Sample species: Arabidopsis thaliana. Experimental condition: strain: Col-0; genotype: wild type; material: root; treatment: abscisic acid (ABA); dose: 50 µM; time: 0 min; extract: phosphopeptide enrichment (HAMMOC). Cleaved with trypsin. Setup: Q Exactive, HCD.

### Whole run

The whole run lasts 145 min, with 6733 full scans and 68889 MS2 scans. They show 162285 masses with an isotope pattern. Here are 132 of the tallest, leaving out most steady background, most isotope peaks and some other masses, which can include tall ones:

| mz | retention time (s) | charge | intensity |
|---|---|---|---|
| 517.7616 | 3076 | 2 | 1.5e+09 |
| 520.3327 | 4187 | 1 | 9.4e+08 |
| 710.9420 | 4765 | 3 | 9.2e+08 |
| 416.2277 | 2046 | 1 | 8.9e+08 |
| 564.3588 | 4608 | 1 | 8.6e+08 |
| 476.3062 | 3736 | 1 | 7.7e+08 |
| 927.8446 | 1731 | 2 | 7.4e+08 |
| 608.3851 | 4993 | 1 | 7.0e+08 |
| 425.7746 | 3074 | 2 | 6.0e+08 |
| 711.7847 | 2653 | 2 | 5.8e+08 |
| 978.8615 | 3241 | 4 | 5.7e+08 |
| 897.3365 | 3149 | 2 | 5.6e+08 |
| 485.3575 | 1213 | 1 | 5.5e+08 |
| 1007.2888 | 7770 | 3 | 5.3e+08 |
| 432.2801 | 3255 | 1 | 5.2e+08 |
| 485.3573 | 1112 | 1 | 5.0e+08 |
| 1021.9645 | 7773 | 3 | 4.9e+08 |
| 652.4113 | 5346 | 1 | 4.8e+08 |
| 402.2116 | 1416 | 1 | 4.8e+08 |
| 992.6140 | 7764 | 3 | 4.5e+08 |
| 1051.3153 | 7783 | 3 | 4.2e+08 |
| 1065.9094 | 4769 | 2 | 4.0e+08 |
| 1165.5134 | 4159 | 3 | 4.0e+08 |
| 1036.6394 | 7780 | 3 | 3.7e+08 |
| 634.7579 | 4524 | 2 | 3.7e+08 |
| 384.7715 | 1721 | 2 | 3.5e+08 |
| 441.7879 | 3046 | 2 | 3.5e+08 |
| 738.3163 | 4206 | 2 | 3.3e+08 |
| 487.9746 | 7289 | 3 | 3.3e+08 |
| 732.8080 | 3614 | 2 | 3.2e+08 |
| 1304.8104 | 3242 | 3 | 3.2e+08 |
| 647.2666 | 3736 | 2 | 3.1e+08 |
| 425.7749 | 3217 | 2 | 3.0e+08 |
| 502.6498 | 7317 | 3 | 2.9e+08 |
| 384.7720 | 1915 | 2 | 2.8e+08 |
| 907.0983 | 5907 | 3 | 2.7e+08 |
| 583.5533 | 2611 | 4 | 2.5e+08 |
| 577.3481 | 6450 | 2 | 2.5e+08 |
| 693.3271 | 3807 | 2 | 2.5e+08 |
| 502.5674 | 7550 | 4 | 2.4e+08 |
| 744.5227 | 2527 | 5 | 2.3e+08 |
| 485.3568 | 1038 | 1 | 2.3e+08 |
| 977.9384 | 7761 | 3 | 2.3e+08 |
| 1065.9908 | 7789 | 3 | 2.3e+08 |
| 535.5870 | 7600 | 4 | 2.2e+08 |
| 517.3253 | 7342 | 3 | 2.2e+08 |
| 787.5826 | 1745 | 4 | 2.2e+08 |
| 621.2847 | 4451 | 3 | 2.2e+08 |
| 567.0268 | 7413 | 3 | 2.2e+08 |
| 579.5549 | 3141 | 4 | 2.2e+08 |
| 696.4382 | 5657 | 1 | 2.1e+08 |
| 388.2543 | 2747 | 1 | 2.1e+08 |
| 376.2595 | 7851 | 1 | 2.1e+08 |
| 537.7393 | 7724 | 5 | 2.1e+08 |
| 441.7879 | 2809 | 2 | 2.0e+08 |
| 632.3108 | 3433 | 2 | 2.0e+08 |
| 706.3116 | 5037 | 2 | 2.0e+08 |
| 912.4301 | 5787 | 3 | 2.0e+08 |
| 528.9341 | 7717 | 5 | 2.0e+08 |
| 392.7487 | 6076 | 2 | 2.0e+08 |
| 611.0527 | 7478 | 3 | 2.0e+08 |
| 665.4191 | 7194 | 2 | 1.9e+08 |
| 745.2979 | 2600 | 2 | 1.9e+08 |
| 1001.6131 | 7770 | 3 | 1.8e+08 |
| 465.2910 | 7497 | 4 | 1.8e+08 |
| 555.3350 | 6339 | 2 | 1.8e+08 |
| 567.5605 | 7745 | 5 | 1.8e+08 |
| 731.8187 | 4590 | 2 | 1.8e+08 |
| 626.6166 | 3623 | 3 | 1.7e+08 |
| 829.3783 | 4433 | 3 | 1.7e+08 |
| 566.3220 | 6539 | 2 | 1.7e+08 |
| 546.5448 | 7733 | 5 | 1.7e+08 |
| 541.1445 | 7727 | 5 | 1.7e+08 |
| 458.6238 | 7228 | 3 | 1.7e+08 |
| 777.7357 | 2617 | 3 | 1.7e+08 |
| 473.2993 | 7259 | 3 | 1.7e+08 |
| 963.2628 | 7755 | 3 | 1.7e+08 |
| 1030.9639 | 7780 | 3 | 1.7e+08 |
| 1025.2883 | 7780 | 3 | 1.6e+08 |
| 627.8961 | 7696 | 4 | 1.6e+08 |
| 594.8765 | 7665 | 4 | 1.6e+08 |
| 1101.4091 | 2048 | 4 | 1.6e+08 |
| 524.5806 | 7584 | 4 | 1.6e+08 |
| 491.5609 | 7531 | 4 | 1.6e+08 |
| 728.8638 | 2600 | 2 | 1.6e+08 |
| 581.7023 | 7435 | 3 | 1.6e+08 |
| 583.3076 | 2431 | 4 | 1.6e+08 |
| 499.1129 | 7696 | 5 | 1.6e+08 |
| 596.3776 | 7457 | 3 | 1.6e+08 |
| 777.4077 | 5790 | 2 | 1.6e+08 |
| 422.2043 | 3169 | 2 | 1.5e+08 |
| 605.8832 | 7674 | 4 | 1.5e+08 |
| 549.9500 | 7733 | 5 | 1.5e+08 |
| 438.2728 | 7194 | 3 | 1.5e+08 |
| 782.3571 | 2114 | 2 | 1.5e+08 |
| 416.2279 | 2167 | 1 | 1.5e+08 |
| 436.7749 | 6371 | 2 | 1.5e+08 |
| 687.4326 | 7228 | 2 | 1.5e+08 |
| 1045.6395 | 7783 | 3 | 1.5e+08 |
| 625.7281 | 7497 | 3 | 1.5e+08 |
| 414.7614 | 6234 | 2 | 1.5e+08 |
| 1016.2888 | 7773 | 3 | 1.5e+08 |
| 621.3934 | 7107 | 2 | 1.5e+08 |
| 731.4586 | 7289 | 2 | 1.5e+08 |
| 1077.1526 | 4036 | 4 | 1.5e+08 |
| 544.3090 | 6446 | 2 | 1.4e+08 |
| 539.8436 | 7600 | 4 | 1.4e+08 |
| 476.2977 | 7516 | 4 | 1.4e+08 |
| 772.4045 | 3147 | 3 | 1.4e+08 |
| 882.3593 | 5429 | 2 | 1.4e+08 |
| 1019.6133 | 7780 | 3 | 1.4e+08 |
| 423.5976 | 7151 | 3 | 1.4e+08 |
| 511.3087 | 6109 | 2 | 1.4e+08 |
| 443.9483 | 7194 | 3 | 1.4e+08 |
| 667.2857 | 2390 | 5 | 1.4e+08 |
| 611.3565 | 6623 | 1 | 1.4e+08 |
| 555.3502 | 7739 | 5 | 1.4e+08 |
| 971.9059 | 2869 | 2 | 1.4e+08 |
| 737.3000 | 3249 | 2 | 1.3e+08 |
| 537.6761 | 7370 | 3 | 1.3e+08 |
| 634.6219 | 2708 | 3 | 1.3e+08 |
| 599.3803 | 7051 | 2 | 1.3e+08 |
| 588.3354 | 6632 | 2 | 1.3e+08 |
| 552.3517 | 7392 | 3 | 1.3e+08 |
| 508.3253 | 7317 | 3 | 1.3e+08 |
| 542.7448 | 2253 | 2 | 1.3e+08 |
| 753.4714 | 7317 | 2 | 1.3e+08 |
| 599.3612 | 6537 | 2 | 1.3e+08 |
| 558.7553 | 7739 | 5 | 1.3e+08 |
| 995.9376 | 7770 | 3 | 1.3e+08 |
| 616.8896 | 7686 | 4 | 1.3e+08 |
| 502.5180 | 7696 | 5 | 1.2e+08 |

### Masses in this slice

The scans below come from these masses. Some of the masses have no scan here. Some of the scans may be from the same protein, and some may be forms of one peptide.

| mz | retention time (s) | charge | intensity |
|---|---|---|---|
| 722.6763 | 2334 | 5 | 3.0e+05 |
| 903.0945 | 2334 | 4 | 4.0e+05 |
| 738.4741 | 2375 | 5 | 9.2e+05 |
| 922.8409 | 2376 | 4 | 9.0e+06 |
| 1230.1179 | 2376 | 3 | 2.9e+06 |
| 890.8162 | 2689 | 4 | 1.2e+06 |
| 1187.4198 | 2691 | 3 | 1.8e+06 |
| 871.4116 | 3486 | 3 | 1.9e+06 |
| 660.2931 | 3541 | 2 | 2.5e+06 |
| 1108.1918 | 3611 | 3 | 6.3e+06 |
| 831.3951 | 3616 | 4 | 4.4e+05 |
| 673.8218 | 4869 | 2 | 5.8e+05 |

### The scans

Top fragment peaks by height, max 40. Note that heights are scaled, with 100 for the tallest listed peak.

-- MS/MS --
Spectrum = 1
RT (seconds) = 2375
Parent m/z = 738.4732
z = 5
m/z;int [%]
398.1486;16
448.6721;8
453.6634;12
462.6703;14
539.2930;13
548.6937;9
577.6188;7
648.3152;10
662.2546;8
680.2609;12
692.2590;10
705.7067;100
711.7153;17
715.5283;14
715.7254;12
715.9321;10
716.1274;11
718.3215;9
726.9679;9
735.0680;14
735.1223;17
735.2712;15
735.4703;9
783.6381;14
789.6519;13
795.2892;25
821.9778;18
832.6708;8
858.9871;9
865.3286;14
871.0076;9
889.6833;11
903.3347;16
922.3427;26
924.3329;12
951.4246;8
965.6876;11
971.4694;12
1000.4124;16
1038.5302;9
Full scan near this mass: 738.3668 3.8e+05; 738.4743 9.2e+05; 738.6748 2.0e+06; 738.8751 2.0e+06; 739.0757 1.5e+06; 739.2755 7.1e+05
Ranking:
1) GDDHGPTDEGDEDFQS[Phospho]HQDNGEEEEEEDYRK	weak
2) GDDHGPTDEGDEDFQSHQDNGEEEEEEDY[Phospho]RK	very weak
Source protein: Guanylate-binding family protein (GBPL3, F4KG14), if the peptide is right
Fragment ions, assuming the first: {"783.6381": "y18+++", "821.9778": "y19+++", "903.3347": "y21+++", "922.3427": "y22+++", "680.2609": "b7", "795.2892": "b8", "398.1486": "b8++", "924.3329": "b9", "462.6703": "b9++", "548.6937": "b11++", "662.2546": "b7-H2O", "453.6634": "b9-H2O++", "735.0680": "parent-NH3^5", "735.2712": "parent-NH3^5 isotope", "735.4703": "parent-NH3^5 2nd isotope"}

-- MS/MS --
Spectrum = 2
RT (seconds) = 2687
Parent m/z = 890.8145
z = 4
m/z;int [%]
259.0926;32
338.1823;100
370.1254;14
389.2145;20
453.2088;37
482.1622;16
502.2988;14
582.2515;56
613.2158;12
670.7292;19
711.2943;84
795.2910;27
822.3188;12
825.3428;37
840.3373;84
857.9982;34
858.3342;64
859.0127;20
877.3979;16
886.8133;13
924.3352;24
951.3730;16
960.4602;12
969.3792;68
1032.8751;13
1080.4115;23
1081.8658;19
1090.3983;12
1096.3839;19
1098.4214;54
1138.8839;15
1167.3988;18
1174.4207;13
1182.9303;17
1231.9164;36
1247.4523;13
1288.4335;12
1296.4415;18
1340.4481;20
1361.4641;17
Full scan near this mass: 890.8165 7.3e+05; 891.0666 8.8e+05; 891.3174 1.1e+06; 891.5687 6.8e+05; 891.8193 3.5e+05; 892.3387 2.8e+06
Ranking:
1) GDDHGPTDEGDEDFQS[Phospho]HQDNGEEEEEEDYR	very strong
Source protein: Guanylate-binding family protein (GBPL3, F4KG14)
Fragment ions: {"338.1823": "y2", "453.2088": "y3", "582.2515": "y4", "711.2943": "y5", "840.3373": "y6", "969.3792": "y7", "1098.4214": "y8", "482.1622": "b5", "795.2910": "b8", "924.3352": "b9", "1096.3839": "b11", "613.2158": "b12++", "1340.4481": "b13", "670.7292": "b13++", "1081.8658": "b19++", "1138.8839": "b20++", "1167.3988": "b21++", "1231.9164": "b22++", "1296.4415": "b23++", "822.3188": "y6-H2O", "951.3730": "y7-H2O", "1080.4115": "y8-H2O", "1032.8751": "b19-H3PO4++", "1182.9303": "b22-H3PO4++", "1247.4523": "b23-H3PO4++", "259.0926": "internal-EE"}

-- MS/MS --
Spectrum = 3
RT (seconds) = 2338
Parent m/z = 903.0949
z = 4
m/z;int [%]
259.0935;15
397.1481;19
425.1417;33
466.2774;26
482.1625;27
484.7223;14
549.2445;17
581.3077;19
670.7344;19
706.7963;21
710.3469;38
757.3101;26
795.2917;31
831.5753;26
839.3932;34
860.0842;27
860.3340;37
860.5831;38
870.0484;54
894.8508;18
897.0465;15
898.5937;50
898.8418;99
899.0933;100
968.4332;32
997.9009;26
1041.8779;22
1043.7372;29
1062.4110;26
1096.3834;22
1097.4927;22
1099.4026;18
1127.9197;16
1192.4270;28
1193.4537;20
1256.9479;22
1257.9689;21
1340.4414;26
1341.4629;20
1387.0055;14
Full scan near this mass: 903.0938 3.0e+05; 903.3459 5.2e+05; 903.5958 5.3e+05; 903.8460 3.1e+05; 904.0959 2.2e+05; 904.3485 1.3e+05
Compared with scan 2, this peptide measures about 49.12 Da heavier. Shared peaks include that scan's b5, b8, b11, b13 and b13++.
Ranking:
1) GDDHGPTDEGDEDFQSHQDN[Deamidated]GEEEEEEDYRK	very strong
Source protein: Guanylate-binding family protein (GBPL3, F4KG14)
Fragment ions: {"466.2774": "y3", "581.3077": "y4", "710.3469": "y5", "839.3932": "y6", "968.4332": "y7", "484.7223": "y7++", "1097.4927": "y8", "549.2445": "y8++", "706.7963": "y11++", "997.9009": "y16++", "757.3101": "y18+++", "1062.4110": "y27+++", "860.0842": "y29++++", "425.1417": "b4", "482.1625": "b5", "795.2917": "b8", "1096.3834": "b11", "1340.4414": "b13", "670.7344": "b13++", "1041.8779": "b19++", "1099.4026": "b20++", "1127.9197": "b21++", "1192.4270": "b22++", "1256.9479": "b23++", "397.1481": "a4", "898.5937": "parent-H2O++++", "898.8418": "parent-NH3++++", "259.0935": "internal-EE", "860.3340": "y29++++ isotope", "860.5831": "y29++++ 2nd isotope", "899.0933": "parent-NH3++++ isotope"}

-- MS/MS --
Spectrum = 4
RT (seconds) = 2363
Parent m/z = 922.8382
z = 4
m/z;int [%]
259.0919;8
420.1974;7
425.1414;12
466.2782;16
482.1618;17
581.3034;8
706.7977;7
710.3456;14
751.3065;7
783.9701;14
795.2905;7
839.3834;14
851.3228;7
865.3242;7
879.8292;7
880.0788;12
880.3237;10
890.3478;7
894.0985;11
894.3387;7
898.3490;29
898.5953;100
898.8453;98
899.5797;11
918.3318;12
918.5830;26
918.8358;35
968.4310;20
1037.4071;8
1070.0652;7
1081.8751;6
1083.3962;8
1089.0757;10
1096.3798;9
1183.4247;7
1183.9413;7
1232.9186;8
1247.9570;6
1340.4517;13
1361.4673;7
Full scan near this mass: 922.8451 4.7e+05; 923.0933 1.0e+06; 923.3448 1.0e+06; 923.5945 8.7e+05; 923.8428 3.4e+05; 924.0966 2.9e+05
Relative to scan 2, the neutral mass is about 128.09 Da heavier. Shared peaks include scan 2's b5, b8, b11 and b13. Shifted by that mass: scan 2's y2 to 466.2782 (y3 here), y3 to 581.3034 (y4 here), y4 to 710.3456 (y5 here), y5 to 839.3834 (y6 here), y6 to 968.4310 (y7 here).
Ranking:
1) GDDHGPTDEGDEDFQS[Phospho]HQDNGEEEEEEDYRK	strong
Source protein: Guanylate-binding family protein (GBPL3, F4KG14)
Fragment ions: {"466.2782": "y3", "581.3034": "y4", "710.3456": "y5", "839.3834": "y6", "420.1974": "y6++", "968.4310": "y7", "706.7977": "y11++", "879.8292": "y29++++", "425.1414": "b4", "482.1618": "b5", "795.2905": "b8", "1096.3798": "b11", "1340.4517": "b13", "898.3490": "parent-H3PO4++++", "918.3318": "parent-H2O++++", "918.5830": "parent-NH3++++", "880.0788": "y29++++ isotope", "880.3237": "y29++++ 2nd isotope", "898.5953": "parent-H3PO4++++ isotope", "898.8453": "parent-H3PO4++++ 2nd isotope", "918.8358": "parent-NH3++++ isotope"}

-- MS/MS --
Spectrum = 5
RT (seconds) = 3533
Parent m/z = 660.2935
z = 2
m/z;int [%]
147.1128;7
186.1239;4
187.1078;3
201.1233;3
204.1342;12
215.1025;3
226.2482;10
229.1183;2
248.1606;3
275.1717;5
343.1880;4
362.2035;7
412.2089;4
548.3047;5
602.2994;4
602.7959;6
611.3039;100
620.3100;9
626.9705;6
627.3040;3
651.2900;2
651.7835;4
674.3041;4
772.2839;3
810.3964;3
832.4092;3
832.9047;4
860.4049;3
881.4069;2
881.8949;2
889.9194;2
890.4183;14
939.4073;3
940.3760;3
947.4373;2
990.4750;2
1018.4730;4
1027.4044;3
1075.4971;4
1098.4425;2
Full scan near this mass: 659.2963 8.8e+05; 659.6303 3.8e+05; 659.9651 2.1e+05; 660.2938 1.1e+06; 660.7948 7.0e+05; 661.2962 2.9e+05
Ranking:
1) RWS[Phospho]FDSVSAGK	very strong
Source protein: Respiratory burst oxidase homolog protein F (RBOHF, O48538)
Fragment ions: {"147.1128": "y1", "204.1342": "y2", "275.1717": "y3", "362.2035": "y4", "548.3047": "y6", "810.3964": "y8", "343.1880": "b2", "772.2839": "b5", "186.1239": "y2-H2O", "187.1078": "y2-NH3", "412.2089": "b3-H3PO4", "674.3041": "b5-H3PO4", "860.4049": "b7-H3PO4", "940.3760": "b7-H2O", "947.4373": "b8-H3PO4", "1027.4044": "b8-H2O", "1018.4730": "b9-H3PO4", "1098.4425": "b9-H2O", "1075.4971": "b10-H3PO4", "611.3039": "parent-H3PO4++", "651.2900": "parent-H2O++", "651.7835": "parent-NH3++"}

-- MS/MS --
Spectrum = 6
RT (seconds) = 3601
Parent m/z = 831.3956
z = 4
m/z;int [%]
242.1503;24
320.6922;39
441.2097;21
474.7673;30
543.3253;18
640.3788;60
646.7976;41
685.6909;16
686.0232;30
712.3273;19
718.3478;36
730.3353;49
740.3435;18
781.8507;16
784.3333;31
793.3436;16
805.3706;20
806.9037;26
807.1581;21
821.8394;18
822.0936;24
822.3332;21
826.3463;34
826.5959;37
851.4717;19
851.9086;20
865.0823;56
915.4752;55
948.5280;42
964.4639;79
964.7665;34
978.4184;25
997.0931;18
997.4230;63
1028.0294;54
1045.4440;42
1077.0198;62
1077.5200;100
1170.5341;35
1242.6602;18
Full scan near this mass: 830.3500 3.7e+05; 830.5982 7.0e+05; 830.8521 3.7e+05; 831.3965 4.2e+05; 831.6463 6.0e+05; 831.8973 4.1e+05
Ranking:
1) GIAEGSSQPQSQPQPQPHQPQS[Phospho]PPNPPALSR	strong
Source protein: Protein LIGHT-DEPENDENT SHORT HYPOCOTYLS 7 (LSH7, Q9ZVA0)
Fragment ions: {"543.3253": "y5", "640.3788": "y6", "320.6922": "y6++", "851.4717": "y8", "948.5280": "y9", "474.7673": "y9++", "851.9086": "y15++", "964.4639": "y17++", "1077.0198": "y19++", "718.3478": "y19+++", "865.0823": "y23+++", "242.1503": "b3", "730.3353": "b8", "1170.5341": "b12", "1242.6602": "y12-H3PO4", "915.4752": "y17-H3PO4++", "1028.0294": "y19-H3PO4++", "712.3273": "b8-H2O", "806.9037": "parent-H3PO4++++", "441.2097": "internal-SQPQ", "807.1581": "parent-H3PO4++++ isotope", "1077.5200": "y19++ isotope"}

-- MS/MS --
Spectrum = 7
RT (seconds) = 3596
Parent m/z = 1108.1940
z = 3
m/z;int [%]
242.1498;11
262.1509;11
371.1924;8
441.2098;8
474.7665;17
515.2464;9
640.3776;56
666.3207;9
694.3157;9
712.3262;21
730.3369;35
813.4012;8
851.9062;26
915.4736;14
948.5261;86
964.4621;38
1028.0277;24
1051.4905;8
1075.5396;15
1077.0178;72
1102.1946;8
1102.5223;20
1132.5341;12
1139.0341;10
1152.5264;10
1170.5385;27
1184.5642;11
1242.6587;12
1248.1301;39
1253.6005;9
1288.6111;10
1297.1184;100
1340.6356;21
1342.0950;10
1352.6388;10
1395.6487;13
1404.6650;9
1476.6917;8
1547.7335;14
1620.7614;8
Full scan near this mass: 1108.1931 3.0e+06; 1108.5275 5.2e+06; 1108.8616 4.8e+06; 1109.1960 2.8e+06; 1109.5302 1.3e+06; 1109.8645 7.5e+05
Same neutral mass as scan 6, at another charge and at about the same time. The peaks in common include that scan's b8, b12, y6, y9, y9++, y15++, y17++ and y19++.
Ranking:
1) GIAEGSSQPQSQPQPQPHQPQS[Phospho]PPNPPALSR	strong
Source protein: Protein LIGHT-DEPENDENT SHORT HYPOCOTYLS 7 (LSH7, Q9ZVA0)
Fragment ions: {"262.1509": "y2", "640.3776": "y6", "948.5261": "y9", "474.7665": "y9++", "1340.6356": "y12", "851.9062": "y15++", "964.4621": "y17++", "1077.0178": "y19++", "1184.5642": "y21++", "1297.1184": "y23++", "1404.6650": "y25++", "1476.6917": "y27++", "1051.4905": "y29+++", "242.1498": "b3", "371.1924": "b4", "515.2464": "b6", "730.3369": "b8", "1170.5385": "b12", "1395.6487": "b14", "1620.7614": "b16", "1342.0950": "b25++", "1242.6587": "y12-H3PO4", "915.4736": "y17-H3PO4++", "1028.0277": "y19-H3PO4++", "1132.5341": "y20-NH3++", "1248.1301": "y23-H3PO4++", "1288.6111": "y23-NH3++", "1352.6388": "y24-NH3++", "712.3262": "b8-H2O", "1152.5264": "b12-H2O", "1139.0341": "b22-H3PO4++", "1075.5396": "parent-H3PO4+++", "1102.1946": "parent-H2O+++", "1102.5223": "parent-NH3+++", "441.2098": "internal-SQPQ", "666.3207": "internal-PQSQPQ"}

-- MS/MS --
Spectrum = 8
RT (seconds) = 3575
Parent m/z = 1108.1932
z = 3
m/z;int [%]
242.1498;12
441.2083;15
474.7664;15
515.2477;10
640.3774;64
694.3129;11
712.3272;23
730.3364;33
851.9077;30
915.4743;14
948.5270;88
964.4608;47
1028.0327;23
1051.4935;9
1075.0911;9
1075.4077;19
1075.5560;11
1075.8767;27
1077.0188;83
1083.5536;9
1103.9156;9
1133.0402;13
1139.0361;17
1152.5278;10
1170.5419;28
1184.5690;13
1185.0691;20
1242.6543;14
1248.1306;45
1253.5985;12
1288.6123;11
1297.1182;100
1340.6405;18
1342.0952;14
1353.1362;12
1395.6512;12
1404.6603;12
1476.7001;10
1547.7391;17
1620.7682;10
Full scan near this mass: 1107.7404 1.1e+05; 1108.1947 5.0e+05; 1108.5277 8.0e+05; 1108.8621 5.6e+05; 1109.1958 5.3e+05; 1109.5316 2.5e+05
The same precursor as scan 7 and at about the same time. Recurring here: that scan's y15++, y17++, y19++, y21++, y23++, y25++, y27++ and y29+++.
Ranking:
1) GIAEGSSQPQSQPQPQPHQPQS[Phospho]PPNPPALSR	strong
Source protein: Protein LIGHT-DEPENDENT SHORT HYPOCOTYLS 7 (LSH7, Q9ZVA0)
Fragment ions: {"640.3774": "y6", "948.5270": "y9", "474.7664": "y9++", "1340.6405": "y12", "851.9077": "y15++", "964.4608": "y17++", "1077.0188": "y19++", "1184.5690": "y21++", "1297.1182": "y23++", "1404.6603": "y25++", "1476.7001": "y27++", "1051.4935": "y29+++", "242.1498": "b3", "515.2477": "b6", "730.3364": "b8", "1170.5419": "b12", "1395.6512": "b14", "1620.7682": "b16", "1342.0952": "b25++", "1242.6543": "y12-H3PO4", "915.4743": "y17-H3PO4++", "1028.0327": "y19-H3PO4++", "1248.1306": "y23-H3PO4++", "1288.6123": "y23-NH3++", "712.3272": "b8-H2O", "1152.5278": "b12-H2O", "1139.0361": "b22-H3PO4++", "441.2083": "internal-SQPQ", "1185.0691": "y21++ isotope"}

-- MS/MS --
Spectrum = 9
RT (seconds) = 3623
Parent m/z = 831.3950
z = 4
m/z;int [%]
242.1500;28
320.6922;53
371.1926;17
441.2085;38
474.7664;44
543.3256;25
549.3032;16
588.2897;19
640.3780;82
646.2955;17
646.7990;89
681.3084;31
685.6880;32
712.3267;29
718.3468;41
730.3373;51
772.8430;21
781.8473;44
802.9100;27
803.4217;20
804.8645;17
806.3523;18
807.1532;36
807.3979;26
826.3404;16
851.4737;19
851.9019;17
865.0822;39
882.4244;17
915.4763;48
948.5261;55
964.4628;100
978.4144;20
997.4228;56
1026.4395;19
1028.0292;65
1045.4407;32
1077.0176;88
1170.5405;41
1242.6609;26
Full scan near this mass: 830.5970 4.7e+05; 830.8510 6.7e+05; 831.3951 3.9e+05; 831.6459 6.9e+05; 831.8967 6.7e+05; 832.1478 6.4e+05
The same precursor as scan 6 and at about the same time. Recurring here: that scan's y8, y9, y9++, y15++, y17++, y19++, y19+++ and y23+++.
Ranking:
1) GIAEGSSQPQSQPQPQPHQPQS[Phospho]PPNPPALSR	strong
Source protein: Protein LIGHT-DEPENDENT SHORT HYPOCOTYLS 7 (LSH7, Q9ZVA0)
Fragment ions: {"543.3256": "y5", "640.3780": "y6", "320.6922": "y6++", "851.4737": "y8", "948.5261": "y9", "474.7664": "y9++", "851.9019": "y15++", "964.4628": "y17++", "1077.0176": "y19++", "718.3468": "y19+++", "865.0822": "y23+++", "242.1500": "b3", "371.1926": "b4", "730.3373": "b8", "1170.5405": "b12", "1242.6609": "y12-H3PO4", "915.4763": "y17-H3PO4++", "1028.0292": "y19-H3PO4++", "712.3267": "b8-H2O", "441.2085": "internal-SQPQ", "588.2897": "internal-PQPHQ"}

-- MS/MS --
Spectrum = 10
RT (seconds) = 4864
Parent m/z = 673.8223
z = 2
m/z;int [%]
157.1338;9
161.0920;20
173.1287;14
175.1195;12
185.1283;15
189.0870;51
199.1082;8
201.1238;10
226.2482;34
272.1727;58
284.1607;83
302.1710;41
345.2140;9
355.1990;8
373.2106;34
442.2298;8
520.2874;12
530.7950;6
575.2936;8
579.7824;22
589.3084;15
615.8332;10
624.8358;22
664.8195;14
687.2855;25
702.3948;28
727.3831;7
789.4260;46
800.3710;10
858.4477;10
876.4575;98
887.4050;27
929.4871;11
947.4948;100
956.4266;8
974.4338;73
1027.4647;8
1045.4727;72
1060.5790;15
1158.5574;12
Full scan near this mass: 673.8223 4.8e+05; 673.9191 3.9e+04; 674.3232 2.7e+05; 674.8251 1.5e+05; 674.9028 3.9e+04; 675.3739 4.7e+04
Ranking:
1) TSIASSLS[Phospho]FTPR	strong
2) TSIASSLSFT[Phospho]PR	very weak
Source protein: Protein EARLY FLOWERING 5 (ELF5, Q9LV14)
Fragment ions, assuming the first: {"175.1195": "y1", "272.1727": "y2", "520.2874": "y4", "687.2855": "y5", "800.3710": "y6", "887.4050": "y7", "1045.4727": "y9", "1158.5574": "y10", "579.7824": "y10++", "189.0870": "b2", "302.1710": "b3", "373.2106": "b4", "974.4338": "b9", "589.3084": "y5-H3PO4", "702.3948": "y6-H3PO4", "789.4260": "y7-H3PO4", "947.4948": "y9-H3PO4", "1027.4647": "y9-H2O", "1060.5790": "y10-H3PO4", "530.7950": "y10-H3PO4++", "284.1607": "b3-H2O", "355.1990": "b4-H2O", "442.2298": "b5-H2O", "161.0920": "a2", "345.2140": "a4", "624.8358": "parent-H3PO4++", "664.8195": "parent-H2O++", "157.1338": "internal-IA-CO", "173.1287": "internal-SI-CO", "185.1283": "internal-IA", "199.1082": "internal-TP", "201.1238": "internal-SI"}

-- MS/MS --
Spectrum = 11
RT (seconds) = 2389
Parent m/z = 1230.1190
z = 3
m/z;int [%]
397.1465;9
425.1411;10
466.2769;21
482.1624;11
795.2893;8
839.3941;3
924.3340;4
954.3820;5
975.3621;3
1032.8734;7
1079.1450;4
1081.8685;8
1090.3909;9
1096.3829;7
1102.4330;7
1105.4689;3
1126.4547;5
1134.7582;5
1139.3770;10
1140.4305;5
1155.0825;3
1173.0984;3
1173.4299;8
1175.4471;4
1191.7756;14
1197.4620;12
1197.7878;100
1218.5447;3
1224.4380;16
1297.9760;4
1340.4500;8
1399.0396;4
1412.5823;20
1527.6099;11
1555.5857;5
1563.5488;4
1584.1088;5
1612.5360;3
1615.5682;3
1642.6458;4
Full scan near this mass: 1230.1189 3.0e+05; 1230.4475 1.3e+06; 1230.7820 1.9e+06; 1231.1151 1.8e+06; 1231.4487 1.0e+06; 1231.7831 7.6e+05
The same neutral mass as scan 4, at another charge and at about the same time. The peaks in common include scan 4's b4, b5, b8, b11, b13, y3 and y6.
Ranking:
1) GDDHGPTDEGDEDFQS[Phospho]HQDNGEEEEEEDYRK	strong
Source protein: Guanylate-binding family protein (GBPL3, F4KG14)
Fragment ions: {"466.2769": "y3", "839.3941": "y6", "1412.5823": "y11", "425.1411": "b4", "482.1624": "b5", "795.2893": "b8", "924.3340": "b9", "1096.3829": "b11", "1340.4500": "b13", "1615.5682": "b15", "1081.8685": "b19++", "975.3621": "b18-H3PO4++", "1032.8734": "b19-H3PO4++", "397.1465": "a4", "1197.4620": "parent-H3PO4+++", "1224.4380": "parent-NH3+++"}

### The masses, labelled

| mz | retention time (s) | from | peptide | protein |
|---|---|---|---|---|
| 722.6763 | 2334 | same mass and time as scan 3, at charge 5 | GDDHGPTDEGDEDFQSHQDN[Deamidated]GEEEEEEDYRK | GBPL3 |
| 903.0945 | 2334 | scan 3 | GDDHGPTDEGDEDFQSHQDN[Deamidated]GEEEEEEDYRK | GBPL3 |
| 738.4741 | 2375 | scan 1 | GDDHGPTDEGDEDFQS[Phospho]HQDNGEEEEEEDYRK (only a guess) | GBPL3, if the peptide is right |
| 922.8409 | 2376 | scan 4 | GDDHGPTDEGDEDFQS[Phospho]HQDNGEEEEEEDYRK | GBPL3 |
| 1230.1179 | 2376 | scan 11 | GDDHGPTDEGDEDFQS[Phospho]HQDNGEEEEEEDYRK | GBPL3 |
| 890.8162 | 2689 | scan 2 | GDDHGPTDEGDEDFQS[Phospho]HQDNGEEEEEEDYR | GBPL3 |
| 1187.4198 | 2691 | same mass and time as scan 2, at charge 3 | GDDHGPTDEGDEDFQS[Phospho]HQDNGEEEEEEDYR | GBPL3 |
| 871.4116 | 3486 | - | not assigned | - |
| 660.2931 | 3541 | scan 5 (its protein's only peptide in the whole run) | RWS[Phospho]FDSVSAGK | RBOHF (rests on one peptide) |
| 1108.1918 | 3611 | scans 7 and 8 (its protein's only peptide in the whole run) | GIAEGSSQPQSQPQPQPHQPQS[Phospho]PPNPPALSR | LSH7 (rests on one peptide) |
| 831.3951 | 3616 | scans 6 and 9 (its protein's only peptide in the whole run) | GIAEGSSQPQSQPQPQPHQPQS[Phospho]PPNPPALSR | LSH7 (rests on one peptide) |
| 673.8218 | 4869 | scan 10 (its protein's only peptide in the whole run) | TSIASSLS[Phospho]FTPR (site uncertain) | ELF5 (rests on one peptide) |

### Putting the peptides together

- Scans 2, 3, 4 and 11: 2 peptides of Guanylate-binding family protein (GBPL3, F4KG14). These scans cover residues 993-1023 of its 1082 residues. Scan 1 may belong here too.